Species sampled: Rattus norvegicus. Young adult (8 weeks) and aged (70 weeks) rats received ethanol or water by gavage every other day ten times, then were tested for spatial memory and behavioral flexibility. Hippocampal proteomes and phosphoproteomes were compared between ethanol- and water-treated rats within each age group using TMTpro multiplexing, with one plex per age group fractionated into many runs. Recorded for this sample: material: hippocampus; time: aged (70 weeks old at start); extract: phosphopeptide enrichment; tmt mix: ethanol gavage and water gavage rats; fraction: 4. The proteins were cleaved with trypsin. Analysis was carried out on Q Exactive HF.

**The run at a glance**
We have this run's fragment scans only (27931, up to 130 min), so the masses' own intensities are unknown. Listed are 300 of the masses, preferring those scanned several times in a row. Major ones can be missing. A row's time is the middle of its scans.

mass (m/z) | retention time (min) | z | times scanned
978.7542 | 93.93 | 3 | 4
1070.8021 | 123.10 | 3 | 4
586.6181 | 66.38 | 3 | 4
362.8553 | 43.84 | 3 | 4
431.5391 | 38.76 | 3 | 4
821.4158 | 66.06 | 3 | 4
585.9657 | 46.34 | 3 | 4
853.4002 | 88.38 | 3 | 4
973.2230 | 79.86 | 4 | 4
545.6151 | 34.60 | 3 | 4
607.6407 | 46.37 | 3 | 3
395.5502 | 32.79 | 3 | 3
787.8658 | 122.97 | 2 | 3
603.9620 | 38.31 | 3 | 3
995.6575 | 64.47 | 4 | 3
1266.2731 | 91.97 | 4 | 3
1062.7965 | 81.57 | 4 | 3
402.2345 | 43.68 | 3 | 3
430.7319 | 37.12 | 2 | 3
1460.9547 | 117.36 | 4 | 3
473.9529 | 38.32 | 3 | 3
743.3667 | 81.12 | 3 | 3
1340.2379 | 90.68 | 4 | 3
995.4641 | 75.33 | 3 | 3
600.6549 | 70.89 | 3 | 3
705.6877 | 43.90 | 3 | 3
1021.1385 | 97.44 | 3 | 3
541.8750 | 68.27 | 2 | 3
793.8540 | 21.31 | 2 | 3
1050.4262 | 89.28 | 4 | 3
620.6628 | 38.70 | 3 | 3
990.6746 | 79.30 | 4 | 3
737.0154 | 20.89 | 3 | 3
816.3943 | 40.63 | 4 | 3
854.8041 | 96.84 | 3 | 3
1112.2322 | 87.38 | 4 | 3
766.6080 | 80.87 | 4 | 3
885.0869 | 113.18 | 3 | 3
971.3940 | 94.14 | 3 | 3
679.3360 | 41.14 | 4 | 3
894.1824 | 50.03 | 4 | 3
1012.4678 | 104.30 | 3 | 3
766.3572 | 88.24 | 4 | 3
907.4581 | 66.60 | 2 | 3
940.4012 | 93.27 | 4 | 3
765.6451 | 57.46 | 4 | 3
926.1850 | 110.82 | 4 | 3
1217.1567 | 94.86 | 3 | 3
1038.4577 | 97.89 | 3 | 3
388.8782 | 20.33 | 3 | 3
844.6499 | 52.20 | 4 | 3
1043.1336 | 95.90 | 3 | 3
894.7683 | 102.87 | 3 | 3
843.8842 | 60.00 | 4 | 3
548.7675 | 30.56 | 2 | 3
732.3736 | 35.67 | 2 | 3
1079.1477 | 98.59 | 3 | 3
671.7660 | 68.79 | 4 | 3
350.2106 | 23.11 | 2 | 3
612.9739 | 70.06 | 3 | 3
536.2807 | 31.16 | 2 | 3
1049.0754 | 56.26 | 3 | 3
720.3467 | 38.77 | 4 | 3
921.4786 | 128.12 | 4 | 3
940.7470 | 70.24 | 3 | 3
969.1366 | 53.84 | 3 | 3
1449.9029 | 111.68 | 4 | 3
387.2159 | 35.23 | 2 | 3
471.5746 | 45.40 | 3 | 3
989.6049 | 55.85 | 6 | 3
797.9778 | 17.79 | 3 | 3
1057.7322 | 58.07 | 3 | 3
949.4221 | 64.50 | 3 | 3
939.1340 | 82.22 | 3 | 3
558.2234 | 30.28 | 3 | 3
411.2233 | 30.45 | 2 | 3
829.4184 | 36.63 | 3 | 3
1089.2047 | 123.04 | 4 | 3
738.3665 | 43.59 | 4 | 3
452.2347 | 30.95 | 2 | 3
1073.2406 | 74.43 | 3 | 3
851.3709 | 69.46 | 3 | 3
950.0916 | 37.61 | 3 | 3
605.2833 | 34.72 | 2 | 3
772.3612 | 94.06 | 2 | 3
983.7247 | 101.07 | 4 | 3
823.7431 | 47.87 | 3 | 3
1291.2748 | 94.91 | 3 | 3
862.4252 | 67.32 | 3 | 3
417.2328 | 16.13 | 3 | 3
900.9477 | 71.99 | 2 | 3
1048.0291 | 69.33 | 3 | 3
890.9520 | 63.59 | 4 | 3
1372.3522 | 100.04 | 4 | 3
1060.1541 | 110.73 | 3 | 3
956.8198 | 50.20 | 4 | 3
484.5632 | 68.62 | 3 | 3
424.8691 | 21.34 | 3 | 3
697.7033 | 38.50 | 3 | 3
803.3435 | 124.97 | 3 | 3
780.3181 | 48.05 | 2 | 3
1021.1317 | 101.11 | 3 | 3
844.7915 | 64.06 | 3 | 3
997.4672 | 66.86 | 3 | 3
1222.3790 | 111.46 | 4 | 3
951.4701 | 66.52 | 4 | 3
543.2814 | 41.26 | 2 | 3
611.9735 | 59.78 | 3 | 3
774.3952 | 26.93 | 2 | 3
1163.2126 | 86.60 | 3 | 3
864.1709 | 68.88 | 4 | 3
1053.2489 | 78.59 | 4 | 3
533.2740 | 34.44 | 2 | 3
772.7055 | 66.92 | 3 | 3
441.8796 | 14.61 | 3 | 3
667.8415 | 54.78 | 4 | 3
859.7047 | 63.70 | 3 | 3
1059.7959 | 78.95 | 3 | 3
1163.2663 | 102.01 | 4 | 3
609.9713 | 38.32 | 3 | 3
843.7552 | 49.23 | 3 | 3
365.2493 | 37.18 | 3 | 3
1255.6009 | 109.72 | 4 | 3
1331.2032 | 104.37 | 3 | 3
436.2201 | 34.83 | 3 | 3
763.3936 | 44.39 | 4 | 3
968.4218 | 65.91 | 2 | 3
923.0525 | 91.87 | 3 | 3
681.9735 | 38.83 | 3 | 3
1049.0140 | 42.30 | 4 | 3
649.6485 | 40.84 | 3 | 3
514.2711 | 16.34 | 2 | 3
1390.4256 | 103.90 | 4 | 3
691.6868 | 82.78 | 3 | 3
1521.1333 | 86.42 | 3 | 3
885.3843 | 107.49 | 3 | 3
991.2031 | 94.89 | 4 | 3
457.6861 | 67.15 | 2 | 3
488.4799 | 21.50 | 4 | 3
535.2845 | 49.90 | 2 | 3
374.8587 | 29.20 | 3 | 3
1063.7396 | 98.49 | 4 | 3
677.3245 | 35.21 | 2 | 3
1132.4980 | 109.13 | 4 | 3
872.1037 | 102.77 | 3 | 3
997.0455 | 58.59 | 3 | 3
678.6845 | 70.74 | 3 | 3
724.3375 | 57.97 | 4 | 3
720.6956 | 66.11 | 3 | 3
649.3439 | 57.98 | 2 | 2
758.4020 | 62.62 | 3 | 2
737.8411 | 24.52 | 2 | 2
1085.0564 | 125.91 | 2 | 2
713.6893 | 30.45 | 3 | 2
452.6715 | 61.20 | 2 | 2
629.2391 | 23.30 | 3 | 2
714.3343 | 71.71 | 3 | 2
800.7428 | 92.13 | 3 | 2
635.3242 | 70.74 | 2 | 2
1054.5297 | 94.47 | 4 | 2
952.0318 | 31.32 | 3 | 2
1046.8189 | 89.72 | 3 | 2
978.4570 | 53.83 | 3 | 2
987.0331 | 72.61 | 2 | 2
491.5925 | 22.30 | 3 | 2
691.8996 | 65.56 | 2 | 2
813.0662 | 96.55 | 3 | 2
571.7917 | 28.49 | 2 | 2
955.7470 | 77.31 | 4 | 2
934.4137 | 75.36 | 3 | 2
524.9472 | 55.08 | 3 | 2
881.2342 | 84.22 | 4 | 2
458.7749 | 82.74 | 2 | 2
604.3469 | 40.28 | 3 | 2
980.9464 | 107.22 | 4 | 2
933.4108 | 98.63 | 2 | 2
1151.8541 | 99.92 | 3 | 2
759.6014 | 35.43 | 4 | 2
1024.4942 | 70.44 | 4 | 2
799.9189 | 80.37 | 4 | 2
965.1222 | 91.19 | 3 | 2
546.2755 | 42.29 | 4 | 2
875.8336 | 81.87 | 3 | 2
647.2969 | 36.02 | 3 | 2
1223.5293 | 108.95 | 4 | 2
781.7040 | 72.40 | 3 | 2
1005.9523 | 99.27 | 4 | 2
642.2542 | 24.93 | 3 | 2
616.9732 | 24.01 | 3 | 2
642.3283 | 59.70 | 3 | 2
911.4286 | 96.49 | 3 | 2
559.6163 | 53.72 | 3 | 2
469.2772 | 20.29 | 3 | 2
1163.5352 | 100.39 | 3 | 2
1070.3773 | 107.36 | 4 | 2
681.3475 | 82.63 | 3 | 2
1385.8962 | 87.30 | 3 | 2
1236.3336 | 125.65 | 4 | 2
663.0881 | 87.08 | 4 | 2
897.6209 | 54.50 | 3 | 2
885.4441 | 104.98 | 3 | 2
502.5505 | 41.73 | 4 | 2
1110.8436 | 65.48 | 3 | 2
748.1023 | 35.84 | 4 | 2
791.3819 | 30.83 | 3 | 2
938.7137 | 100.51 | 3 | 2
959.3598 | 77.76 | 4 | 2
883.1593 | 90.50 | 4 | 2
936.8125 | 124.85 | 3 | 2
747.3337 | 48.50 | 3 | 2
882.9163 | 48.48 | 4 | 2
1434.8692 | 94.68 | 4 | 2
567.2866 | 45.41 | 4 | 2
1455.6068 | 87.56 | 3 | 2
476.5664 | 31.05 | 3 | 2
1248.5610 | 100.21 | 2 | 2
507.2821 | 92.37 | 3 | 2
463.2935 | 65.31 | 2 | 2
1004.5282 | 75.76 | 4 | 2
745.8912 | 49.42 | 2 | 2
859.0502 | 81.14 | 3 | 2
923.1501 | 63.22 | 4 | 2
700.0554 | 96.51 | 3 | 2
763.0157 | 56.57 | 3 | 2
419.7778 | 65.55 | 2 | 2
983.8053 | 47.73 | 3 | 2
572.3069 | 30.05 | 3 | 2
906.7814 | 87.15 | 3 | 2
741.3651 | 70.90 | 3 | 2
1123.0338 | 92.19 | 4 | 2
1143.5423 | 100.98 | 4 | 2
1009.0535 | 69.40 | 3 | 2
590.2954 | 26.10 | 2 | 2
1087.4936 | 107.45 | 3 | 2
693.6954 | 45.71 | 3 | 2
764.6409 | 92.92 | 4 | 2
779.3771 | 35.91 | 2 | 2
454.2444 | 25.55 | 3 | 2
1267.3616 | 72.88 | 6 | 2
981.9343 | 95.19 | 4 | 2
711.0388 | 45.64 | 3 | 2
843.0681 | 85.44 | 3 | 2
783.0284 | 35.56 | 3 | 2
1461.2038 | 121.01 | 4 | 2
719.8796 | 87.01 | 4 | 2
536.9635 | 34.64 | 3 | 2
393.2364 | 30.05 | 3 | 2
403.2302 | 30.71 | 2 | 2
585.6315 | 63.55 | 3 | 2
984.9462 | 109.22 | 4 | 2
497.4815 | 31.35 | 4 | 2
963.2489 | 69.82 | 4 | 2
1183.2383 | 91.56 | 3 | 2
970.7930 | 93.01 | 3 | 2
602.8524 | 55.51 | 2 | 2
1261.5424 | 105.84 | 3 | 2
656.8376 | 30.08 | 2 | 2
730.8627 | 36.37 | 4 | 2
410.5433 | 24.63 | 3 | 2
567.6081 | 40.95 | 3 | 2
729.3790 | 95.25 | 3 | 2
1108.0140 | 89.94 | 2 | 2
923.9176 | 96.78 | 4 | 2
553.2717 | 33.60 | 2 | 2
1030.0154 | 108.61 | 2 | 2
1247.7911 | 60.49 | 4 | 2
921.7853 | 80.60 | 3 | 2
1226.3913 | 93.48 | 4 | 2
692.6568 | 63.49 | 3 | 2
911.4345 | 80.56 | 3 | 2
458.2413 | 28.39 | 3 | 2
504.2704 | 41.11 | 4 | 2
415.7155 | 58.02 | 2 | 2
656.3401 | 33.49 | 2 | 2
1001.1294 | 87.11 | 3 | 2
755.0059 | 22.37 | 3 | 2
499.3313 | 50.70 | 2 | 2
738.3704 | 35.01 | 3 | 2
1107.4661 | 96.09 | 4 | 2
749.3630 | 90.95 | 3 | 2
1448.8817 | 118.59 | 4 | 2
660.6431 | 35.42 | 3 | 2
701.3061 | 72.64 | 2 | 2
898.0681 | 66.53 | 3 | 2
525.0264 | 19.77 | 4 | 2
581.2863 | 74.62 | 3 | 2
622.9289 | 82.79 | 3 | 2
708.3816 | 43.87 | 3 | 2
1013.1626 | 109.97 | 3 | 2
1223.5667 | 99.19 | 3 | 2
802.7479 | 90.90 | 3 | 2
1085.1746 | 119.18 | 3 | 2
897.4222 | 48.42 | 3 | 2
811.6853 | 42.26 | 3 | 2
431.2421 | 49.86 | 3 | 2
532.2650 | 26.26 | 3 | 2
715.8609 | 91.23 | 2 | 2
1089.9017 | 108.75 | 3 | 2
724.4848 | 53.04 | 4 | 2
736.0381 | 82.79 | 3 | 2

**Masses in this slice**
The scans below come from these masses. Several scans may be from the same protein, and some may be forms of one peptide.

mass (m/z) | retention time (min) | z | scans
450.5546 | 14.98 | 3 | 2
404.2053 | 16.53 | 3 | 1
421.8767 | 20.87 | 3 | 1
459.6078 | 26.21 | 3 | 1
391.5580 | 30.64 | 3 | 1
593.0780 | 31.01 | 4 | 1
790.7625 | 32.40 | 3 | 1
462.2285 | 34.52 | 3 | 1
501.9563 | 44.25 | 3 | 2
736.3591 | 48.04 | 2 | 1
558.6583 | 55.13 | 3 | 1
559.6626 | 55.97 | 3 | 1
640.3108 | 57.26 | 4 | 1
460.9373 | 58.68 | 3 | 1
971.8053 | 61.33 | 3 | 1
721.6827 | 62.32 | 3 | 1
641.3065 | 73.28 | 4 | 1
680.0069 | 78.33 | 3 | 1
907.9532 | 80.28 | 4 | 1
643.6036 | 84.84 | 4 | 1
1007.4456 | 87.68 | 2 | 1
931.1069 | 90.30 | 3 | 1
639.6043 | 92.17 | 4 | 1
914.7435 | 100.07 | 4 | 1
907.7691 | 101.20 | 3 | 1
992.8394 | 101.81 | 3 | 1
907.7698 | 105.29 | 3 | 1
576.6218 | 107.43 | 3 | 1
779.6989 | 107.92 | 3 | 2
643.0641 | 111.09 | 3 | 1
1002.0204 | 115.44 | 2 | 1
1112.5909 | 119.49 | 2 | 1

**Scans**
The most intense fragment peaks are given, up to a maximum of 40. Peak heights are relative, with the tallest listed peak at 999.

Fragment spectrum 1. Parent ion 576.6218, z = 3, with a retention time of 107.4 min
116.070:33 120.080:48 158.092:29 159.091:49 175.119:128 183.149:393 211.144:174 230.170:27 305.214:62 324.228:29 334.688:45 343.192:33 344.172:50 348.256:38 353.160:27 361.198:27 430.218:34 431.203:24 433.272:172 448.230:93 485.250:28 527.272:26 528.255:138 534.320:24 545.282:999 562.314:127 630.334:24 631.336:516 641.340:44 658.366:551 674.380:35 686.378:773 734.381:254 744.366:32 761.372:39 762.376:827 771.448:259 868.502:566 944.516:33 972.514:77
Possible peptides: {"[TMTpro]-QES[Phospho]MPILPSWR": 0.99}
Source protein: Neuronal tyrosine-phosphorylated phosphoinositide-3-kinase adaptor 1 (Nyap1, D3ZDP7)
Ion assignments: 158.092 y1-NH3+; 159.091 immonium W; 175.119 y1+; 183.149 int(PI-CO); 211.144 int(PI); 305.214 intact tag; 324.228 int(PIL); 344.172 y2-NH3+; 361.198 y2+; 430.218 y3-H2O+; 431.203 y3-NH3+; 433.272 b1+; 448.230 y3+; 527.272 y4-H2O+; 528.255 y4-NH3+; 534.320 a2+; 545.282 y4+; 562.314 b2+; 631.336 b3-H3PO4+; 641.340 y5-NH3+; 658.366 y5+; 762.376 b4-H3PO4+; 771.448 y6+; 868.502 y7+; 972.514 b6-H3PO4+

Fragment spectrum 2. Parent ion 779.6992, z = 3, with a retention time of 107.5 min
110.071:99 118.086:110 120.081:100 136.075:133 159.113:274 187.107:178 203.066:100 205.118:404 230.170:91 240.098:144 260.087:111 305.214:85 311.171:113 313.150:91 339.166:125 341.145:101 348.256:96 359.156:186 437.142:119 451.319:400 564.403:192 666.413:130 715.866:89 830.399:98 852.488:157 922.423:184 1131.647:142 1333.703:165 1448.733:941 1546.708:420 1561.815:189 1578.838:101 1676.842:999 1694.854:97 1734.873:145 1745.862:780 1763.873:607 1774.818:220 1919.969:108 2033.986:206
Possible peptides: {"[TMTpro]-DLYRPLS[Phospho]SDDLDSVGDSV": 0.65, "[TMTpro]-DLYRPLSS[Phospho]DDLDSVGDSV": 0.35}
Source protein: Activity and neurotransmitter-induced early gene protein 4 (Dclk1, Q9WVP7)
Ion assignments, assuming the first: 118.086 y1+; 136.075 immonium Y; 187.107 y2-H2O+; 203.066 int(SD); 205.118 y2+; 260.087 int(GDS); 305.214 intact tag; 359.156 y4-H2O+; 830.399 b11++; 852.488 b4+; 922.423 b13-H2O++; 1131.647 b7-H3PO4+; 1333.703 b9-H3PO4+; 1448.733 b10-H3PO4+; 1546.708 b10+; 1561.815 b11-H3PO4+; 1676.842 b12-H3PO4+; 1763.873 b13-H3PO4+; 1774.818 b12+; 1919.969 b15-H3PO4+

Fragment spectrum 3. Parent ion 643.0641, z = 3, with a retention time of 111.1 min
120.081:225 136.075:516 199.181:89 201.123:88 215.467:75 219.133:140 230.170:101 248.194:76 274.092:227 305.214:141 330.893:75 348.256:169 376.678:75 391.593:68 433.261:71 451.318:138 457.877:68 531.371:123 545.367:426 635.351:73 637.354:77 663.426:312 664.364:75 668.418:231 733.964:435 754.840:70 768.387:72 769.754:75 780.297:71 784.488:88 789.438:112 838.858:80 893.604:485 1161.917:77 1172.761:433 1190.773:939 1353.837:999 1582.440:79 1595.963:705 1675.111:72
Possible peptides: {"[TMTpro]-GK[TMTpro]VPVTYLELLS": 0.99}
Source protein: Endophilin-B2 (Sh3glb2, Q5PPJ9)
Ion assignments: 136.075 immonium Y; 201.123 y2-H2O+; 219.133 y2+; 305.214 intact tag; 545.367 b5++; 668.418 b7-H2O++; 733.964 b8++; 893.604 b3+; 1172.761 b6-H2O+; 1190.773 b6+; 1353.837 b7+; 1595.963 b9+

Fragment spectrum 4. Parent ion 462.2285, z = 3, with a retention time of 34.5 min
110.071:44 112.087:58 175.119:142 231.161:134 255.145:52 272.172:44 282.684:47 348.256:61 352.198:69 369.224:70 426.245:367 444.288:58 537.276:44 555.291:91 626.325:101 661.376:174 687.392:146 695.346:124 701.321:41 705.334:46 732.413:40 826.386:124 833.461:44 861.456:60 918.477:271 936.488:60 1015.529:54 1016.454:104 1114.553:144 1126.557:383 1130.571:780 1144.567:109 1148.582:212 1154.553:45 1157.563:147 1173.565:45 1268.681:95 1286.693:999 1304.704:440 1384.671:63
Possible peptides: {"[TMTpro]-RMS[Phospho]AEGPPR": 0.99}
Source protein: Ataxin 2 (Atxn2, A0A8I6GHJ9)
Ion assignments: 112.087 immonium R-NH3; 175.119 y1+; 231.161 b1++; 255.145 y2-NH3+; 272.172 y2+; 352.198 y3-NH3+; 369.224 y3+; 426.245 y4+; 537.276 y5-H2O+; 555.291 y5+; 626.325 y6+; 661.376 b3-H3PO4+; 695.346 y7-H3PO4+; 732.413 b4-H3PO4+; 826.386 y8-H3PO4+; 861.456 b5-H3PO4+; 918.477 b6-H3PO4+; 1015.529 b7-H3PO4+; 1016.454 b6+; 1384.671 parent+

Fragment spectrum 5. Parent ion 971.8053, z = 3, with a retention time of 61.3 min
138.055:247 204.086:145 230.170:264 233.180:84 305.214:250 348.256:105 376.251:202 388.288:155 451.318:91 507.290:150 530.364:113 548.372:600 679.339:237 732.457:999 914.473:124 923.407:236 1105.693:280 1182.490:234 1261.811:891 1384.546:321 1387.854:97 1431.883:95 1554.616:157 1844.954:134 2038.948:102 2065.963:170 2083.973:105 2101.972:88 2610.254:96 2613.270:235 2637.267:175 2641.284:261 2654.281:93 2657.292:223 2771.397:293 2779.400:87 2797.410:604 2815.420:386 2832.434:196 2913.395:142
Possible peptides: {"[TMTpro]-AMGDEDSGDSDTS[Phospho]PK[TMTpro]PSPK[TMTpro]": 0.95}
Source protein: Disks large-associated protein 1 (Dlgap1, P97836)
Ion assignments: 305.214 intact tag; 348.256 a1+; 376.251 b1+; 451.318 y1+; 507.290 b2+; 530.364 y2-H2O+; 548.372 y2+; 679.339 b4+; 732.457 y4+; 923.407 b6+; 1182.490 b9+; 1261.811 y6+; 1384.546 b11+; 1431.883 y8-H3PO4+; 1554.616 b13-H3PO4+; 2083.973 b15-H3PO4+; 2913.395 parent+

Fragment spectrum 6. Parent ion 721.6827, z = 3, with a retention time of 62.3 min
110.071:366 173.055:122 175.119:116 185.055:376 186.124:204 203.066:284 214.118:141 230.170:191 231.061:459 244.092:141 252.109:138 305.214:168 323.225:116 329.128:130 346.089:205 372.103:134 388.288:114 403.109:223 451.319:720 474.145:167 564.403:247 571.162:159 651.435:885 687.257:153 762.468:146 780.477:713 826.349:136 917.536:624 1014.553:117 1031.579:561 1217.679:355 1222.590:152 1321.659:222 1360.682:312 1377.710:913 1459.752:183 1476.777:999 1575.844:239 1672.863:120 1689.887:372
Possible peptides: {"DDDGANVVC[Carbamidomethyl]SVNHESLK[TMTpro]": 0.99}
Source protein: Cell adhesion molecule 3 (Cadm3, Q1WIM3)
Ion assignments: 110.071 immonium H; 173.055 int(DG); 186.124 int(NV-CO); 203.066 a2+; 214.118 int(NV); 231.061 b2+; 244.092 int(DGA); 252.109 int(NH); 305.214 intact tag; 346.089 b3+; 403.109 b4+; 451.319 y1+; 474.145 b5+; 564.403 y2+; 571.162 b6-NH3+; 651.435 y3+; 687.257 b7+; 762.468 y4-H2O+; 780.477 y4+; 917.536 y5+; 1014.553 y6-NH3+; 1031.579 y6+; 1217.679 y8+; 1360.682 y9-NH3+; 1377.710 y9+; 1459.752 y10-NH3+; 1476.777 y10+; 1575.844 y11+; 1672.863 y12-NH3+; 1689.887 y12+

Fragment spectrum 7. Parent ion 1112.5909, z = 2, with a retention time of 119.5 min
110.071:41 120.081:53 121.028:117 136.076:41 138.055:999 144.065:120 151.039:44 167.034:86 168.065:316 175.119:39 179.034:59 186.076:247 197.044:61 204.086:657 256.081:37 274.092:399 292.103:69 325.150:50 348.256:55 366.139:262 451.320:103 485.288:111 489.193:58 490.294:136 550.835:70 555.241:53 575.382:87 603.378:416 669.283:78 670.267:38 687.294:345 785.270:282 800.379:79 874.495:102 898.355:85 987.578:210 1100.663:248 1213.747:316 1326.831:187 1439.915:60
Possible peptides: {"[TMTpro]-GQIPSSLLLLLPTGS[Phospho]TEN": 0.65, "[TMTpro]-GQIPSSLLLLLPTGST[Phospho]EN": 0.25, "[TMTpro]-GQIPSSLLLLLPT[Phospho]GSTEN": 0.10}
Source protein: Ataxin 2 (Atxn2, A0A8I6GHJ9)
Ion assignments, assuming the first: 489.193 y5-H3PO4+; 490.294 b2+; 575.382 a3+; 603.378 b3+; 687.294 y7-H3PO4+; 785.270 y7+; 800.379 y8-H3PO4+; 874.495 b6+; 898.355 y8+; 987.578 b7+; 1100.663 b8+; 1213.747 b9+; 1326.831 b10+; 1439.915 b11+

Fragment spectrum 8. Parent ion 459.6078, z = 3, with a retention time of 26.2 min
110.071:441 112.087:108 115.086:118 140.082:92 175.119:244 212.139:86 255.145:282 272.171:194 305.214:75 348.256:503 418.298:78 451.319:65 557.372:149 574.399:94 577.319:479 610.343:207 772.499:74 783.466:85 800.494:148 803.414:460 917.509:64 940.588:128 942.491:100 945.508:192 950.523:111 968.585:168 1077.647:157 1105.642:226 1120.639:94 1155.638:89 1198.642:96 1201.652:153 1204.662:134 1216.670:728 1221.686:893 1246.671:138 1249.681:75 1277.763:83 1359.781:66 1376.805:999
Possible peptides: {"[TMTpro]-IRPEPAHPR": 0.99}
Source protein: Cell adhesion molecule 3 (Cadm3, Q1WIM3)
Ion assignments: 110.071 immonium H; 112.087 immonium R-NH3; 175.119 y1+; 255.145 y2-NH3+; 272.171 y2+; 305.214 intact tag; 418.298 b1+; 557.372 b2-NH3+; 574.399 b2+; 577.319 y5+; 772.499 a4+; 783.466 b4-NH3+; 800.494 b4+; 803.414 y7+; 940.588 a6+; 942.491 y8-NH3+; 968.585 b6+; 1077.647 a7+; 1105.642 b7+; 1376.805 parent+

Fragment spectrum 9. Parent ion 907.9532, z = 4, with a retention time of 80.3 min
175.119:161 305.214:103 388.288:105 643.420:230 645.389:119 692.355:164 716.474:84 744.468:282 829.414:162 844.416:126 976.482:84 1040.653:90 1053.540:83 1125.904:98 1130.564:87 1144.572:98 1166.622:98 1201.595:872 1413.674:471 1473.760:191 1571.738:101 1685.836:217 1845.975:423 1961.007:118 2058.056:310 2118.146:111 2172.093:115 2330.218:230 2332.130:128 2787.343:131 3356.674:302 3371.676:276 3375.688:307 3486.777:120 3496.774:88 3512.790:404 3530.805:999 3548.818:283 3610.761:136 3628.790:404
Possible peptides: {"[TMTpro]-RLST[Phospho]PNLMC[Carbamidomethyl]NPDK[TMTpro]PDGPAFHSSTLER": 0.60, "[TMTpro]-RLS[Phospho]TPNLMC[Carbamidomethyl]NPDK[TMTpro]PDGPAFHSSTLER": 0.35}
Source protein: Angiomotin (Amot, A0A0G2JX94)
Ion assignments, assuming the first: 175.119 y1+; 305.214 intact tag; 643.420 b3-H2O+; 645.389 int(PDK[TMTpro]); 692.355 y6+; 744.468 b4-H3PO4+; 829.414 y7+; 976.482 y8+; 1053.540 b6+; 1144.572 y10+; 1166.622 b7+; 1201.595 y11+; 1413.674 y13+; 1473.760 b10-H3PO4+; 1571.738 b10+; 1685.836 b12-H3PO4+; 1845.975 y14+; 1961.007 y15+; 2058.056 y16+; 2118.146 b13-H3PO4+; 2172.093 y17+; 2330.218 b15-H3PO4+; 2332.130 y18+; 2787.343 y22+; 3356.674 b25-H3PO4+; 3628.790 parent+

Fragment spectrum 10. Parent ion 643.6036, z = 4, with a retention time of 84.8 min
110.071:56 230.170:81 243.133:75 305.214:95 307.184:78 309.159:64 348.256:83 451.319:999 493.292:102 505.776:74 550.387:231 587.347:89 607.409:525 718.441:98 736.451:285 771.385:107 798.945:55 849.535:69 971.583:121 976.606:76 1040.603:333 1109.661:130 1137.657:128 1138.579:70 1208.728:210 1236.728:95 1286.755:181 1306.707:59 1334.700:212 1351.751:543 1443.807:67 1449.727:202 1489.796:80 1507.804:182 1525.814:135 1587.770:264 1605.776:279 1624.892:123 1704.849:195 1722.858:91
Possible peptides: {"[TMTpro]-M[Oxidation]SK[TMTpro]S[Phospho]PVDSSVLEGVK[TMTpro]": 0.90, "[TMTpro]-M[Oxidation]S[Phospho]K[TMTpro]SPVDSSVLEGVK[TMTpro]": 0.05}
Source protein: PEX5-related protein (Pex5l, Q925N3)
Ion assignments, assuming the first: 243.133 int(LE); 305.214 intact tag; 451.319 y1+; 550.387 y2+; 607.409 y3+; 718.441 y4-H2O+; 736.451 y4+; 849.535 y5+; 971.583 b3+; 1040.603 b4-H3PO4+; 1137.657 b5-H3PO4+; 1138.579 b4+; 1236.728 b6-H3PO4+; 1306.707 a6+; 1334.700 b6+; 1351.751 b7-H3PO4+; 1449.727 b7+; 1525.814 b9-H3PO4+; 1605.776 b9-H2O+; 1624.892 b10-H3PO4+; 1704.849 b10-H2O+; 1722.858 b10+

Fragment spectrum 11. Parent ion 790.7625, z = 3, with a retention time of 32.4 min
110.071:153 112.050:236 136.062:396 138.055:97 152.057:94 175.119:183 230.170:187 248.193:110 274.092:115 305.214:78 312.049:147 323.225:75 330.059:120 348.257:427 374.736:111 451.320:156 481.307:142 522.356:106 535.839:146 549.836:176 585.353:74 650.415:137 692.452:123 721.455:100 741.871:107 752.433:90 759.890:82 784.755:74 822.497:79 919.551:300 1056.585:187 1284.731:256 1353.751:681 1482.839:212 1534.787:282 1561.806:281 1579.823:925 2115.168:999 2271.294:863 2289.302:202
Possible peptides: {"[TMTpro]-K[TMTpro]SHHAN[Deamidated]S[Phospho]PTAGAAK[TMTpro]": 0.90}
Source protein: Microtubule-associated protein RP/EB family member 2 (Mapre2, Q3B8Q0)
Ion assignments: 110.071 immonium H; 305.214 intact tag; 451.320 y1+; 481.307 b3++; 522.356 y2+; 549.836 b4++; 585.353 b5++; 650.415 y4+; 721.455 y5+; 784.755 parent-H2O+++; 822.497 y6+; 919.551 y7+; 1284.731 b6+; 1353.751 b7-H3PO4+

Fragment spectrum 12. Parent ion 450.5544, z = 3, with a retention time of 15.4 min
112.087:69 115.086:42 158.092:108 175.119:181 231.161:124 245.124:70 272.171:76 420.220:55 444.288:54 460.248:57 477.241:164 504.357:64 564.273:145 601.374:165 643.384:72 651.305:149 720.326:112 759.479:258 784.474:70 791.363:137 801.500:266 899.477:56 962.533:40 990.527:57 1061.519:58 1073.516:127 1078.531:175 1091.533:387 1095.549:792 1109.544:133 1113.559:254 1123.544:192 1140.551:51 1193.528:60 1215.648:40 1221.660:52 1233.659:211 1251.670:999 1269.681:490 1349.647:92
Possible peptides: {"[TMTpro]-RAS[Phospho]SSGSASR": 0.95}
Source protein: Microtubule-associated protein RP/EB family member 2 (Mapre2, Q3B8Q0)
Ion assignments: 112.087 immonium R-NH3; 158.092 y1-NH3+; 175.119 y1+; 231.161 b1++; 245.124 y2-NH3+; 420.220 y4+; 460.248 b7-H3PO4++; 477.241 y5+; 504.357 a2+; 564.273 y6+; 601.374 b3-H3PO4+; 651.305 y7+; 720.326 y8-H3PO4+; 791.363 y9-H3PO4+; 990.527 b8-H3PO4+; 1349.647 parent+

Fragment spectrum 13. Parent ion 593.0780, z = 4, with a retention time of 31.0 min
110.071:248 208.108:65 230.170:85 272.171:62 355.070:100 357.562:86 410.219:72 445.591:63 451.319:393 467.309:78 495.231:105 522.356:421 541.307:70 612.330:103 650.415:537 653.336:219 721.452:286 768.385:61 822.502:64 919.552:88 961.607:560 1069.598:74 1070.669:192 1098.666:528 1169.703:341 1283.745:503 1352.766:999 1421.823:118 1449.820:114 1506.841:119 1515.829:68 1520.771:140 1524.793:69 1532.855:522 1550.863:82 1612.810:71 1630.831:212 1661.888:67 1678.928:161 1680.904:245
Compared with scan 11, the neutral mass is about 0.98 Da lighter. Shared peaks include scan 11's y1+, y2+, y4+, y5+, y6+ and y7+. Shifted by that mass: scan 11's b6+ to 1283.745.
Possible peptides: {"[TMTpro]-K[TMTpro]SHHANS[Phospho]PTAGAAK[TMTpro]": 0.99}
Source protein: Microtubule-associated protein RP/EB family member 2 (Mapre2, Q3B8Q0)
Ion assignments: 110.071 immonium H; 451.319 y1+; 522.356 y2+; 650.415 y4+; 721.452 y5+; 822.502 y6+; 919.552 y7+; 961.607 b3+; 1070.669 a4+; 1098.666 b4+; 1169.703 b5+; 1283.745 b6+; 1352.766 b7-H3PO4+; 1449.820 b8-H3PO4+; 1550.863 b9-H3PO4+; 1630.831 b9-H2O+; 1678.928 b11-H3PO4+

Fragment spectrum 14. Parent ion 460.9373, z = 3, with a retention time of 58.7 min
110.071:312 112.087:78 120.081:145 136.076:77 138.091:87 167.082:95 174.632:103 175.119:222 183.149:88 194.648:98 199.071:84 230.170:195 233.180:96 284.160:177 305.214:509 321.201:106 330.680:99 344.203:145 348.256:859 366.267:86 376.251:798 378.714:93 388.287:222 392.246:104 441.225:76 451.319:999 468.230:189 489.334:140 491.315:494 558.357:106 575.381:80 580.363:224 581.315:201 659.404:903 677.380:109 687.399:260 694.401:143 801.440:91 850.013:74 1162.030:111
Possible peptides: {"[TMTpro]-ALS[Dehydrated]ENEK[TMTpro]": 0.80, "[TMTpro]-ALSE[Dehydrated]NEK[TMTpro]": 0.10}
Source protein: Biorientation of chromosomes in cell division 1-like 1 (Bod1l1, M0RC54)
Ion assignments, assuming the first: 199.071 int(S[Dehydrated]E); 305.214 intact tag; 348.256 a1+; 376.251 b1+; 451.319 y1+; 489.334 b2+; 558.357 b3+; 580.363 y2+; 659.404 a4+; 677.380 y3-NH3+; 687.399 b4+; 694.401 y3+; 801.440 b5+

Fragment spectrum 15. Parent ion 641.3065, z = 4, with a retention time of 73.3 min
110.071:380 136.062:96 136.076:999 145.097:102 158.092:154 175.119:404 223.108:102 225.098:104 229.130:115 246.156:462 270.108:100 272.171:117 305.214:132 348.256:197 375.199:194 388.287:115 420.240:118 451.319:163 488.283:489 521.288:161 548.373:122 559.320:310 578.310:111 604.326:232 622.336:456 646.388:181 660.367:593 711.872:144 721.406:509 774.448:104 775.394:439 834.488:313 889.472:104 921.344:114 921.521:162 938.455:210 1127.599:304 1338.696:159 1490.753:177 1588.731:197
Possible peptides: {"[TMTpro]-DTTVISHS[Phospho]PNTSYDTALEAR": 0.90, "[TMTpro]-DTTVISHSPNTS[Phospho]YDTALEAR": 0.05}
Source protein: Angiomotin (Amot, A0A0G2JX94)
Ion assignments, assuming the first: 110.071 immonium H; 136.076 immonium Y; 158.092 y1-NH3+; 175.119 y1+; 225.098 int(SH); 229.130 y2-NH3+; 246.156 y2+; 305.214 intact tag; 375.199 y3+; 420.240 b1+; 488.283 y4+; 521.288 b2+; 559.320 y5+; 604.326 b3-H2O+; 622.336 b3+; 660.367 y6+; 721.406 b4+; 775.394 y7+; 834.488 b5+; 921.521 b6+; 938.455 y8+; 1127.599 b8-H3PO4+; 1338.696 b10-H3PO4+

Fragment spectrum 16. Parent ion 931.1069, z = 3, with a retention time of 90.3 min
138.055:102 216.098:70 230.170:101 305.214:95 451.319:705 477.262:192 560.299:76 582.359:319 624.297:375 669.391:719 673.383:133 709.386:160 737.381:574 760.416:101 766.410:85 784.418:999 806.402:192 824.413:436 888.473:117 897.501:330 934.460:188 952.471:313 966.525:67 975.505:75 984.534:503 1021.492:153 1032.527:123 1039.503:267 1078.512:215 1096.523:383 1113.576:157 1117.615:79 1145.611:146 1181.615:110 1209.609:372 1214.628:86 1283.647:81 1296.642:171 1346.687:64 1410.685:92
Possible peptides: {"[TMTpro]-GDM[Oxidation]ISQSGLSNS[Phospho]TESLDSMK[TMTpro]": 0.90, "[TMTpro]-GDM[Oxidation]ISQSGLSNST[Phospho]ESLDSMK[TMTpro]": 0.05}
Source protein: Disks large-associated protein 1 (Dlgap1, P97836)
Ion assignments, assuming the first: 216.098 int(SQ); 305.214 intact tag; 451.319 y1+; 477.262 b2+; 560.299 b3-CH4SO+; 582.359 y2+; 624.297 b3+; 669.391 y3+; 673.383 b4-CH4SO+; 709.386 a4+; 737.381 b4+; 760.416 b5-CH4SO+; 766.410 y4-H2O+; 784.418 y4+; 806.402 b5-H2O+; 824.413 b5+; 888.473 b6-CH4SO+; 897.501 y5+; 934.460 b6-H2O+; 952.471 b6+; 966.525 y6-H2O+; 975.505 b7-CH4SO+; 984.534 y6+; 1021.492 b7-H2O+; 1032.527 b8-CH4SO+; 1039.503 b7+; 1078.512 b8-H2O+; 1096.523 b8+; 1113.576 y7+; 1145.611 b9-CH4SO+; 1181.615 a9+; 1209.609 b9+; 1214.628 y8+; 1283.647 y9-H3PO4+; 1296.642 b10+; 1346.687 b11-CH4SO+; 1410.685 b11+

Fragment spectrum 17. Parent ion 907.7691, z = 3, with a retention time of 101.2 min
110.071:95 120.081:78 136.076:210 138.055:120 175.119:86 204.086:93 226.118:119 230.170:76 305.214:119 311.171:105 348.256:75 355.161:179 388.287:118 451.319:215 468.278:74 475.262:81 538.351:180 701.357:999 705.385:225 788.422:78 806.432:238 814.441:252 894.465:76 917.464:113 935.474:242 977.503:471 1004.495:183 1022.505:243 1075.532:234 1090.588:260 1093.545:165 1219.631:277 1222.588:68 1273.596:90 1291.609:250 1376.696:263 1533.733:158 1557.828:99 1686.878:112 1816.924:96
Possible peptides: {"[TMTpro]-QNSATESAES[Phospho]IEIYIPEAQTR": 0.99}
Source protein: Disks large-associated protein 1 (Dlgap1, P97836)
Ion assignments: 136.076 immonium Y; 175.119 y1+; 305.214 intact tag; 475.262 y4+; 701.357 y6+; 705.385 b4+; 788.422 b5-H2O+; 806.432 b5+; 814.441 y7+; 917.464 b6-H2O+; 935.474 b6+; 977.503 y8+; 1004.495 b7-H2O+; 1022.505 b7+; 1075.532 b8-H2O+; 1090.588 y9+; 1093.545 b8+; 1219.631 y10+; 1222.588 b9+; 1291.609 b10-H3PO4+; 1533.733 b12-H3PO4+

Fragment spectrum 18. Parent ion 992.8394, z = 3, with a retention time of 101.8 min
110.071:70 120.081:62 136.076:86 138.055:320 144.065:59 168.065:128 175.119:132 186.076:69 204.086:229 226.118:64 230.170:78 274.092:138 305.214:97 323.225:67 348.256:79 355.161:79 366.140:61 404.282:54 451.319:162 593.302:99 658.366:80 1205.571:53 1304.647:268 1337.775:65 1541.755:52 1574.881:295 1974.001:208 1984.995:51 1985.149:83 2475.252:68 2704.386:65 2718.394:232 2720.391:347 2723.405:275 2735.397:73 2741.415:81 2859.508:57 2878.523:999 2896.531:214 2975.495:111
Possible peptides: {"[TMTpro]-VSVTVDYIRPAS[Phospho]PATETVPAFSER": 0.60, "none of these": 0.40}
Source protein: Staphylococcal nuclease domain-containing protein 1 (Snd1, Q66X93), if the peptide is right
Ion assignments: 120.081 immonium F; 136.076 immonium Y; 175.119 y1+; 305.214 intact tag; 404.282 b1+; 1304.647 y12+; 1337.775 b9+; 1541.755 y15-H3PO4+; 1574.881 b12-H3PO4+; 1974.001 y18-H3PO4+; 2475.252 y23-H3PO4+; 2704.386 b23-H3PO4+

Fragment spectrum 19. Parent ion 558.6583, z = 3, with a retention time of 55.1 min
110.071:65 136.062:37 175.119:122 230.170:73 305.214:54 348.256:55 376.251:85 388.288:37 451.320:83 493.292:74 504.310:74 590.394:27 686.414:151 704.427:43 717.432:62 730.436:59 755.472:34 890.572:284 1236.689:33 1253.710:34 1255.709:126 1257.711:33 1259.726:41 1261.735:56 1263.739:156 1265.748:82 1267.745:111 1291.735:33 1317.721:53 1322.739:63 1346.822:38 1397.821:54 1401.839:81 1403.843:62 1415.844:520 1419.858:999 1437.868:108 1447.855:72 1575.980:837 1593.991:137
Possible peptides: {"[TMTpro]-AQLS[Phospho]PSVK[TMTpro]R": 0.98}
Source protein: Biorientation of chromosomes in cell division 1-like 1 (Bod1l1, M0RC54)
Ion assignments: 175.119 y1+; 305.214 intact tag; 348.256 a1+; 376.251 b1+; 504.310 b2+; 590.394 y2-NH3+; 686.414 b4-H3PO4+; 890.572 y5+

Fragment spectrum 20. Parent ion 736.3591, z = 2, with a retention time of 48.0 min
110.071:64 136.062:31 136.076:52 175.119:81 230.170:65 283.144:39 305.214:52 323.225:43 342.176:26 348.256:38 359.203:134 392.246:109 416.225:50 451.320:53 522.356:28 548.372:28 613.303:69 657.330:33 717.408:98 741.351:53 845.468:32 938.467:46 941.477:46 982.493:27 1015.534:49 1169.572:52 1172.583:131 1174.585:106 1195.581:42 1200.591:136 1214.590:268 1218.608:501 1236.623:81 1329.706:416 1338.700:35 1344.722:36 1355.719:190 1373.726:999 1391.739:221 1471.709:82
Possible peptides: {"[TMTpro]-SPIDQTS[Phospho]PSR": 0.80, "[TMTpro]-SPIDQT[Phospho]SPSR": 0.05}
Source protein: Bromodomain and WD repeat domain containing 1 (Brwd1, A0ABK0LKM2)
Ion assignments, assuming the first: 175.119 y1+; 305.214 intact tag; 342.176 y3-NH3+; 359.203 y3+; 392.246 b1+; 657.330 y6-H3PO4+; 717.408 b4+; 845.468 b5+; 982.493 y9-H3PO4+; 1015.534 b7-H3PO4+; 1471.709 parent+

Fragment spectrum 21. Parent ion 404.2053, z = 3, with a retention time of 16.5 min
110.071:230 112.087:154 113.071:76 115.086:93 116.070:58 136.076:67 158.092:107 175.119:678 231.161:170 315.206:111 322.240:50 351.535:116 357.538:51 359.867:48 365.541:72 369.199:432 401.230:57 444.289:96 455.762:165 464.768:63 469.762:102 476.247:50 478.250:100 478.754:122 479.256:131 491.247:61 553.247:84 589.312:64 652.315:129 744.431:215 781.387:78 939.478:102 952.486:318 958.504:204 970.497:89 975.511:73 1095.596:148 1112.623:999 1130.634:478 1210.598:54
Possible peptides: {"[TMTpro]-RVS[Phospho]DGHR": 0.99}
Source protein: Biorientation of chromosomes in cell division 1-like 1 (Bod1l1, M0RC54)
Ion assignments: 110.071 immonium H; 112.087 immonium R-NH3; 158.092 y1-NH3+; 175.119 y1+; 231.161 b1++; 315.206 b3-H3PO4++; 369.199 y3+; 401.230 b5-H3PO4++; 469.762 b6-H3PO4++; 553.247 y5-H3PO4+; 652.315 y6-H3PO4+; 744.431 b4-H3PO4+; 1210.598 parent+

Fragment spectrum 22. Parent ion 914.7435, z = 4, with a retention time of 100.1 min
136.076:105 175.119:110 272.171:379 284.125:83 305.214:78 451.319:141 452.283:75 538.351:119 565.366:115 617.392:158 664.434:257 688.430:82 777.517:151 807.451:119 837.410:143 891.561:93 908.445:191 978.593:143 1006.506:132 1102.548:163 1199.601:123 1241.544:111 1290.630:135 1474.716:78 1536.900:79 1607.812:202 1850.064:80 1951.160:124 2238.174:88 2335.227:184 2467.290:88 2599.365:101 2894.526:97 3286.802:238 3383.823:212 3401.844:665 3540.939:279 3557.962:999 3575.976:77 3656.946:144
Possible peptides: {"[TMTpro]-FIVLNSLNQNAK[TMTpro]PEGSEQAELGRLS[Phospho]PR": 0.85, "[TMTpro]-FIVLNSLNQNAK[TMTpro]PEGS[Phospho]EQAELGRLSPR": 0.05}
Source protein: B-cell CLL/lymphoma 6 (Bcl6, F7FPB9)
Ion assignments, assuming the first: 175.119 y1+; 272.171 y2+; 284.125 int(PEG); 305.214 intact tag; 452.283 b1+; 565.366 b2+; 664.434 b3+; 777.517 b4+; 891.561 b5+; 978.593 b6+; 1607.812 y15-H3PO4+; 1951.160 b12+; 2467.290 y20-H3PO4+; 2894.526 y24-H3PO4+; 3286.802 b25-H3PO4+

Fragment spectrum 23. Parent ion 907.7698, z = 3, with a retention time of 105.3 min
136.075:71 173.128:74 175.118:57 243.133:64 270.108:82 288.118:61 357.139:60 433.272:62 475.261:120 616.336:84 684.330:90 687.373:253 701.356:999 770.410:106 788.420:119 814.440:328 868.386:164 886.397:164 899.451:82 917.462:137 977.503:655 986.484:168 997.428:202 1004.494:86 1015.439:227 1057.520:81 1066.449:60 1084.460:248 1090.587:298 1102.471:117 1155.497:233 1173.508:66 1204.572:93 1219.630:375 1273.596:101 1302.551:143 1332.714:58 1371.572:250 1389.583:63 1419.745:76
Same precursor as scan 17, but 4 min later. A modification may sit on another residue here, which would move the fragments between the two sites. The peaks in common include scan 17's y1+, y4+, y6+, y7+, y8+, y9+ and y10+.
Possible peptides: {"[TMTpro]-QNS[Phospho]ATESAESIEIYIPEAQTR": 0.98}
Source protein: Disks large-associated protein 1 (Dlgap1, P97836)
Ion assignments: 136.075 immonium Y; 175.118 y1+; 243.133 int(IE); 270.108 int(ESA-H2O); 288.118 int(ESA); 433.272 b1+; 475.261 y4+; 616.336 b3-H3PO4+; 684.330 y6-NH3+; 687.373 b4-H3PO4+; 701.356 y6+; 788.420 b5-H3PO4+; 814.440 y7+; 868.386 b5-H2O+; 886.397 b5+; 917.462 b6-H3PO4+; 977.503 y8+; 997.428 b6-H2O+; 1004.494 y18++; 1015.439 b6+; 1084.460 b7-H2O+; 1090.587 y9+; 1102.471 b7+; 1155.497 b8-H2O+; 1173.508 b8+; 1204.572 b9-H3PO4+; 1219.630 y10+; 1302.551 b9+; 1332.714 y11+; 1371.572 b10-H2O+; 1389.583 b10+; 1419.745 y12+

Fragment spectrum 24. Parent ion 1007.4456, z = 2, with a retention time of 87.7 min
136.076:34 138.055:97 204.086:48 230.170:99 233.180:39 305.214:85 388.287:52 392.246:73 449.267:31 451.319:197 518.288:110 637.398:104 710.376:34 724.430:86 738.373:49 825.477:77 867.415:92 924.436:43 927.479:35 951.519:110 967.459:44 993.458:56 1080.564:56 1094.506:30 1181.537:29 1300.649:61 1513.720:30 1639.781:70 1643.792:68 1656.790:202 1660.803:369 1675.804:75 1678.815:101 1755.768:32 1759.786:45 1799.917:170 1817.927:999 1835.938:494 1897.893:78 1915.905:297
Possible peptides: {"[TMTpro]-SGS[Phospho]GYEGS[Phospho]TSWK[TMTpro]": 0.95}
Source protein: C-type lectin domain family 2 member L (Clec2l, Q0ZCA7)
Ion assignments: 136.076 immonium Y; 305.214 intact tag; 392.246 b1+; 449.267 b2+; 451.319 y1+; 518.288 b3-H3PO4+; 637.398 y2+; 724.430 y3+; 738.373 b5-H3PO4+; 825.477 y4+; 867.415 b6-H3PO4+; 924.436 b7-H3PO4+; 951.519 y6-H3PO4+; 1080.564 y7-H3PO4+; 1300.649 y9-H3PO4+

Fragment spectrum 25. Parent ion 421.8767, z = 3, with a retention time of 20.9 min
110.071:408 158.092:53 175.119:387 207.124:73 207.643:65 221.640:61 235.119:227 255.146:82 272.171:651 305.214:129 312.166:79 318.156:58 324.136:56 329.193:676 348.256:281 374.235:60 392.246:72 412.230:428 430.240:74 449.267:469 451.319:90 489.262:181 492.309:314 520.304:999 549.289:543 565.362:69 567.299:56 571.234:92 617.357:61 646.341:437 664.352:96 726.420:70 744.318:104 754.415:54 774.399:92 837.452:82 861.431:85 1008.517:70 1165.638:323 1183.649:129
Possible peptides: {"[TMTpro]-SGAPHT[Phospho]PGR": 0.99}
Source protein: Cell death-inducing p53-target protein 1 (Cdip1, Q5U2U6)
Ion assignments: 110.071 immonium H; 158.092 y1-NH3+; 175.119 y1+; 207.124 int(PH-CO); 235.119 int(PH); 305.214 intact tag; 312.166 y3-NH3+; 324.136 y5++; 329.193 y3+; 392.246 b1+; 412.230 y4-H3PO4+; 449.267 b2+; 492.309 a3+; 520.304 b3+; 549.289 y5-H3PO4+; 617.357 b4+; 646.341 y6-H3PO4+; 726.420 a5+; 744.318 y6+; 754.415 b5+; 774.399 y8-H3PO4+; 837.452 b6-H3PO4+

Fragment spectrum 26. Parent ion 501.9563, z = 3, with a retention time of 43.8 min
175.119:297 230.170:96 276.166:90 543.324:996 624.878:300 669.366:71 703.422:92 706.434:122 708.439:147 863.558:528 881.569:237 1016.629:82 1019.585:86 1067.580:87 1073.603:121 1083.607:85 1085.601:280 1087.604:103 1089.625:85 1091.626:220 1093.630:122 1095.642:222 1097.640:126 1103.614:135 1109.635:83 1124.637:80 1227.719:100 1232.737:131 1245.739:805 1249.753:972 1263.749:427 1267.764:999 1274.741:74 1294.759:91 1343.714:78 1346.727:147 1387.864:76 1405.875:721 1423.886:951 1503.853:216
Possible peptides: {"[TMTpro]-K[TMTpro]GS[Phospho]PGLTR": 0.99}
Source protein: PEX5-related protein (Pex5l, Q925N3)
Ion assignments: 175.119 y1+; 276.166 y2+; 543.324 y5+; 669.366 y7-H3PO4+; 863.558 b3-H3PO4+; 1503.853 parent+

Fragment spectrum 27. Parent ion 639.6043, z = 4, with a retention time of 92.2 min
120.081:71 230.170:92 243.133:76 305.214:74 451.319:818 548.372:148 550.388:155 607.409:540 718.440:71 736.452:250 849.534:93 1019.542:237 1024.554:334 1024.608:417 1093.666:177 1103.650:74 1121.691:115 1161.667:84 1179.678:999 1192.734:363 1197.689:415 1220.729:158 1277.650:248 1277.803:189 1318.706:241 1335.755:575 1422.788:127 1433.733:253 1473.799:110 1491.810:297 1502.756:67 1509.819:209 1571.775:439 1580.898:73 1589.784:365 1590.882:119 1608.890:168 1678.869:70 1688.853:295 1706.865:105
Compared with scan 10, this peptide measures about 16.00 Da lighter. The peaks in common include that scan's y1+, y2+, y3+, y4+ and y5+. Shifted by that mass: that scan's b6+ to 1318.706, b7+ to 1433.733, b10+ to 1706.865.
Possible peptides: {"[TMTpro]-MSK[TMTpro]S[Phospho]PVDSSVLEGVK[TMTpro]": 0.85, "[TMTpro]-MS[Phospho]K[TMTpro]SPVDSSVLEGVK[TMTpro]": 0.15}
Source protein: PEX5-related protein (Pex5l, Q925N3)
Ion assignments, assuming the first: 243.133 int(LE); 305.214 intact tag; 451.319 y1+; 550.388 y2+; 607.409 y3+; 718.440 y4-H2O+; 736.452 y4+; 849.534 y5+; 1024.608 b4-H3PO4+; 1220.729 b6-H3PO4+; 1318.706 b6+; 1335.755 b7-H3PO4+; 1422.788 b8-H3PO4+; 1433.733 b7+; 1502.756 b8-H2O+; 1509.819 b9-H3PO4+; 1589.784 b9-H2O+; 1608.890 b10-H3PO4+; 1678.869 a10+; 1688.853 b10-H2O+; 1706.865 b10+

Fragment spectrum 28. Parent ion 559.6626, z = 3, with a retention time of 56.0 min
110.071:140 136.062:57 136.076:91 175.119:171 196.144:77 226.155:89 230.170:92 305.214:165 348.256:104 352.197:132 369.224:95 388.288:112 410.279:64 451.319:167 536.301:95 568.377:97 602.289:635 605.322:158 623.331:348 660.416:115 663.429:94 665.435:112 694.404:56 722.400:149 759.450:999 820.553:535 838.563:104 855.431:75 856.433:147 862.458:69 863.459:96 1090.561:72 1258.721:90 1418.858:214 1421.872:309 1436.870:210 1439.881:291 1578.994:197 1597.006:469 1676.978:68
Possible peptides: {"[TMTpro]-K[TMTpro]T[Phospho]PPPVPPR": 0.90}
Source protein: Disks large-associated protein 1 (Dlgap1, P97836) (or a close relative)
Ion assignments: 175.119 y1+; 305.214 intact tag; 352.197 y3-NH3+; 369.224 y3+; 694.404 b7-H2O++; 759.450 y7+; 820.553 b2-H3PO4+; 1676.978 parent+

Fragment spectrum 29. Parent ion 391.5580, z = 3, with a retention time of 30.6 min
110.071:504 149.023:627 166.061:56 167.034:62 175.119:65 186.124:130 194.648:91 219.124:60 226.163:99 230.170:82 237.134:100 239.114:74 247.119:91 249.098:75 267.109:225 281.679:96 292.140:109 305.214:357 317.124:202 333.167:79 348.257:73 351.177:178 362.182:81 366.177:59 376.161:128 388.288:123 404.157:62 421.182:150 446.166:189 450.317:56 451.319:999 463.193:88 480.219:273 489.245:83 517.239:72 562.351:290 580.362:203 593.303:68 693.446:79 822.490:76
Possible peptides: {"NVHELEK[TMTpro]": 0.95}
Source protein: Myosin-10 (Myh10, Q9JLT0) (or a close relative)
Ion assignments: 110.071 immonium H; 186.124 a2+; 226.163 y1++; 237.134 int(VH); 239.114 int(HE-CO); 249.098 int(HE-H2O); 267.109 int(HE); 281.679 y2-H2O++; 305.214 intact tag; 333.167 b3-H2O+; 351.177 b3+; 366.177 int(VHE); 451.319 y1+; 463.193 b4-NH3+; 480.219 b4+; 562.351 y2-H2O+; 580.362 y2+; 593.303 b5+; 693.446 y3+; 822.490 y4+

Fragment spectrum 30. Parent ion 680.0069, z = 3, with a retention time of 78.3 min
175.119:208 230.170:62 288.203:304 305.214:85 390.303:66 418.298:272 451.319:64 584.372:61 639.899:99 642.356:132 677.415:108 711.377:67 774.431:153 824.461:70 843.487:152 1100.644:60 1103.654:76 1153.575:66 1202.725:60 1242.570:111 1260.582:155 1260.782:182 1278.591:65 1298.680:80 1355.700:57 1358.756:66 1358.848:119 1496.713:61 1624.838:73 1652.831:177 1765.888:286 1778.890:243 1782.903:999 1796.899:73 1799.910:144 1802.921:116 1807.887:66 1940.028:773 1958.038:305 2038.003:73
Possible peptides: {"[TMTpro]-FYSNSGRLS[Phospho]GPAELR": 0.85, "none of these": 0.15}
Source protein: Melanoma inhibitory activity protein 2 (Mia2, A0A8I5ZSK4)
Ion assignments: 175.119 y1+; 288.203 y2+; 305.214 intact tag; 642.356 y6+; 711.377 y7-H3PO4+; 824.461 y8-H3PO4+; 1298.680 b9-H3PO4+; 1355.700 b10-H3PO4+; 1652.831 b13-H3PO4+; 1765.888 b14-H3PO4+; 2038.003 parent+

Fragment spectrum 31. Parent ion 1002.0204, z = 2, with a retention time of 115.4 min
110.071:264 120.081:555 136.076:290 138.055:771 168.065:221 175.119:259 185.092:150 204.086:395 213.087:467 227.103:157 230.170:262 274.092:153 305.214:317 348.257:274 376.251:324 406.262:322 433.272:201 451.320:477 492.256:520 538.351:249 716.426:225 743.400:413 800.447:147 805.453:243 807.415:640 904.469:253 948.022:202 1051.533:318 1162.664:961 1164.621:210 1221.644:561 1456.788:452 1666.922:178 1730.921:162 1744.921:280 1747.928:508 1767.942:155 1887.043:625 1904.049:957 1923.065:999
Possible peptides: {"[TMTpro]-AGPGSS[Phospho]PLFSLLPGYR": 0.70, "[TMTpro]-AGPGS[Phospho]SPLFSLLPGYR": 0.20}
Source protein: Nonsense-mediated mRNA decay factor SMG9 (Smg9, Q5PQS6)
Ion assignments, assuming the first: 120.081 immonium F; 136.076 immonium Y; 175.119 y1+; 305.214 intact tag; 348.257 a1+; 376.251 b1+; 433.272 b2+; 492.256 y4+; 743.400 b6-H3PO4+; 805.453 y7+; 1162.664 y10+; 1730.921 b15-H3PO4+

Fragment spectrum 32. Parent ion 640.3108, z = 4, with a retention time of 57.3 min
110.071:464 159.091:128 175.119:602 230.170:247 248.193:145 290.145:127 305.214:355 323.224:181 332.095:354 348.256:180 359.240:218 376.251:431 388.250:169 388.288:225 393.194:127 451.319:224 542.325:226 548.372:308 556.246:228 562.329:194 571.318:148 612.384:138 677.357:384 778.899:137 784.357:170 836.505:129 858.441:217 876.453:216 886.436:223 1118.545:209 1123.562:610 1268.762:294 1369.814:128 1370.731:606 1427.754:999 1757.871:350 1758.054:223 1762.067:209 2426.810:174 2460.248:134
Possible peptides: {"[TMTpro]-AWN[Deamidated]GS[Phospho]TEGPGK[TMTpro]VEHEDR": 0.90}
Source protein: Neuronal tyrosine-phosphorylated phosphoinositide-3-kinase adaptor 1 (Nyap1, D3ZDP7)
Ion assignments: 110.071 immonium H; 159.091 immonium W; 175.119 y1+; 290.145 y2+; 305.214 intact tag; 348.256 a1+; 376.251 b1+; 556.246 y4+; 562.329 b2+; 677.357 b3+; 778.899 y11++; 784.357 y6+; 1370.731 y9+; 1427.754 y10+

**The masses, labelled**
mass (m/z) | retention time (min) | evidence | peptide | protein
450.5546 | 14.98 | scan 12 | [TMTpro]-RAS[Phospho]SSGSASR | Mapre2
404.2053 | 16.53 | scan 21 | [TMTpro]-RVS[Phospho]DGHR | Bod1l1
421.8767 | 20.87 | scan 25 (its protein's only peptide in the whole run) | [TMTpro]-SGAPHT[Phospho]PGR | Cdip1 (rests on one peptide)
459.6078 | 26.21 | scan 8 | [TMTpro]-IRPEPAHPR | Cadm3
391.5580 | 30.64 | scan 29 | NVHELEK[TMTpro] | Myh10 (or a close relative)
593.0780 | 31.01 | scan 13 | [TMTpro]-K[TMTpro]SHHANS[Phospho]PTAGAAK[TMTpro] | Mapre2
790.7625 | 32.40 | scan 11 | [TMTpro]-K[TMTpro]SHHAN[Deamidated]S[Phospho]PTAGAAK[TMTpro] | Mapre2
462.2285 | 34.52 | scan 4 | [TMTpro]-RMS[Phospho]AEGPPR | Atxn2
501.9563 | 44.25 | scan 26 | [TMTpro]-K[TMTpro]GS[Phospho]PGLTR | Pex5l
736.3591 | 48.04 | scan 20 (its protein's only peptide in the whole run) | [TMTpro]-SPIDQTS[Phospho]PSR (site uncertain) | Brwd1 (rests on one peptide)
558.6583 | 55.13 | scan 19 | [TMTpro]-AQLS[Phospho]PSVK[TMTpro]R | Bod1l1
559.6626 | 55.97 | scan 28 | [TMTpro]-K[TMTpro]T[Phospho]PPPVPPR | Dlgap1 (or a close relative)
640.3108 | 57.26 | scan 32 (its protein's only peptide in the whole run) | [TMTpro]-AWN[Deamidated]GS[Phospho]TEGPGK[TMTpro]VEHEDR | Nyap1 (rests on one peptide)
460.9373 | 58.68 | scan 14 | [TMTpro]-ALS[Dehydrated]ENEK[TMTpro] (site uncertain) | Bod1l1
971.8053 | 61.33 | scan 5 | [TMTpro]-AMGDEDSGDSDTS[Phospho]PK[TMTpro]PSPK[TMTpro] | Dlgap1
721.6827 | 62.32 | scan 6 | DDDGANVVC[Carbamidomethyl]SVNHESLK[TMTpro] | Cadm3
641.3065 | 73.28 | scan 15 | [TMTpro]-DTTVISHS[Phospho]PNTSYDTALEAR (site uncertain) | Amot
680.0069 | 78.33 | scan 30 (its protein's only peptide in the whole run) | [TMTpro]-FYSNSGRLS[Phospho]GPAELR | Mia2 (rests on one peptide)
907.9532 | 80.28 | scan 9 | [TMTpro]-RLST[Phospho]PNLMC[Carbamidomethyl]NPDK[TMTpro]PDGPAFHSSTLER (site uncertain) | Amot
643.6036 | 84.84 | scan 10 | [TMTpro]-M[Oxidation]SK[TMTpro]S[Phospho]PVDSSVLEGVK[TMTpro] (site uncertain) | Pex5l
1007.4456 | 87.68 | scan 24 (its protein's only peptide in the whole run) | [TMTpro]-SGS[Phospho]GYEGS[Phospho]TSWK[TMTpro] | Clec2l (rests on one peptide)
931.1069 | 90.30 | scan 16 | [TMTpro]-GDM[Oxidation]ISQSGLSNS[Phospho]TESLDSMK[TMTpro] (site uncertain) | Dlgap1
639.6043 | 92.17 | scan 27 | [TMTpro]-MSK[TMTpro]S[Phospho]PVDSSVLEGVK[TMTpro] (site uncertain) | Pex5l
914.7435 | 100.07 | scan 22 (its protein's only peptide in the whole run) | [TMTpro]-FIVLNSLNQNAK[TMTpro]PEGSEQAELGRLS[Phospho]PR (site uncertain) | Bcl6 (rests on one peptide)
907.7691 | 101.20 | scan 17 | [TMTpro]-QNSATESAES[Phospho]IEIYIPEAQTR | Dlgap1
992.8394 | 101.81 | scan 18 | [TMTpro]-VSVTVDYIRPAS[Phospho]PATETVPAFSER (uncertain) | Snd1, if the peptide is right
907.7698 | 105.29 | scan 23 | [TMTpro]-QNS[Phospho]ATESAESIEIYIPEAQTR | Dlgap1
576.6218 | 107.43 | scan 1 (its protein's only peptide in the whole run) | [TMTpro]-QES[Phospho]MPILPSWR | Nyap1 (rests on one peptide)
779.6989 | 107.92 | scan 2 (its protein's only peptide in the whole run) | [TMTpro]-DLYRPLS[Phospho]SDDLDSVGDSV (site uncertain) | Dclk1 (rests on one peptide)
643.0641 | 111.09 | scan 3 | [TMTpro]-GK[TMTpro]VPVTYLELLS | Sh3glb2
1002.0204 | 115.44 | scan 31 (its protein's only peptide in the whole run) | [TMTpro]-AGPGSS[Phospho]PLFSLLPGYR (site uncertain) | Smg9 (rests on one peptide)
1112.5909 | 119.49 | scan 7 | [TMTpro]-GQIPSSLLLLLPTGS[Phospho]TEN (site uncertain) | Atxn2

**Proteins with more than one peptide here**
- Scans 1 and 32: 2 peptides of Neuronal tyrosine-phosphorylated phosphoinositide-3-kinase adaptor 1 (Nyap1, D3ZDP7). These scans cover residues 654-670 and 801-811 of its 836 residues.
- Scans 4 and 7: 2 peptides of Ataxin 2 (Atxn2, A0A8I6GHJ9). These scans cover residues 715-723 and 1370-1387 of its 1387 residues.
- Scans 5, 16, 17, 23 and 28: 4 peptides of Disks large-associated protein 1 (Dlgap1, P97836). These scans cover residues 356-374, 556-564, 594-613 and 971-991 of its 992 residues. 1 of the peptides could also come from a close relative.
- Scans 6 and 8: 2 peptides of Cell adhesion molecule 3 (Cadm3, Q1WIM3). These scans cover residues 199-215 and 235-243 of its 396 residues.
- Scans 9 and 15: 2 peptides of Angiomotin (Amot, A0A0G2JX94). These scans cover residues 686-705 and 1097-1122 of its 1142 residues.
- Scans 10, 26 and 27: 2 peptides of PEX5-related protein (Pex5l, Q925N3). These scans cover residues 411-418 and 420-434 of its 602 residues.
- Scans 11, 12 and 13: 2 peptides of Microtubule-associated protein RP/EB family member 2 (Mapre2, Q3B8Q0). These scans cover residues 193-206 and 225-234 of its 326 residues.
- Scans 14, 19 and 21: 3 peptides of Biorientation of chromosomes in cell division 1-like 1 (Bod1l1, M0RC54). These scans cover residues 1009-1015, 1240-1246 and 3004-3012 of its 3039 residues.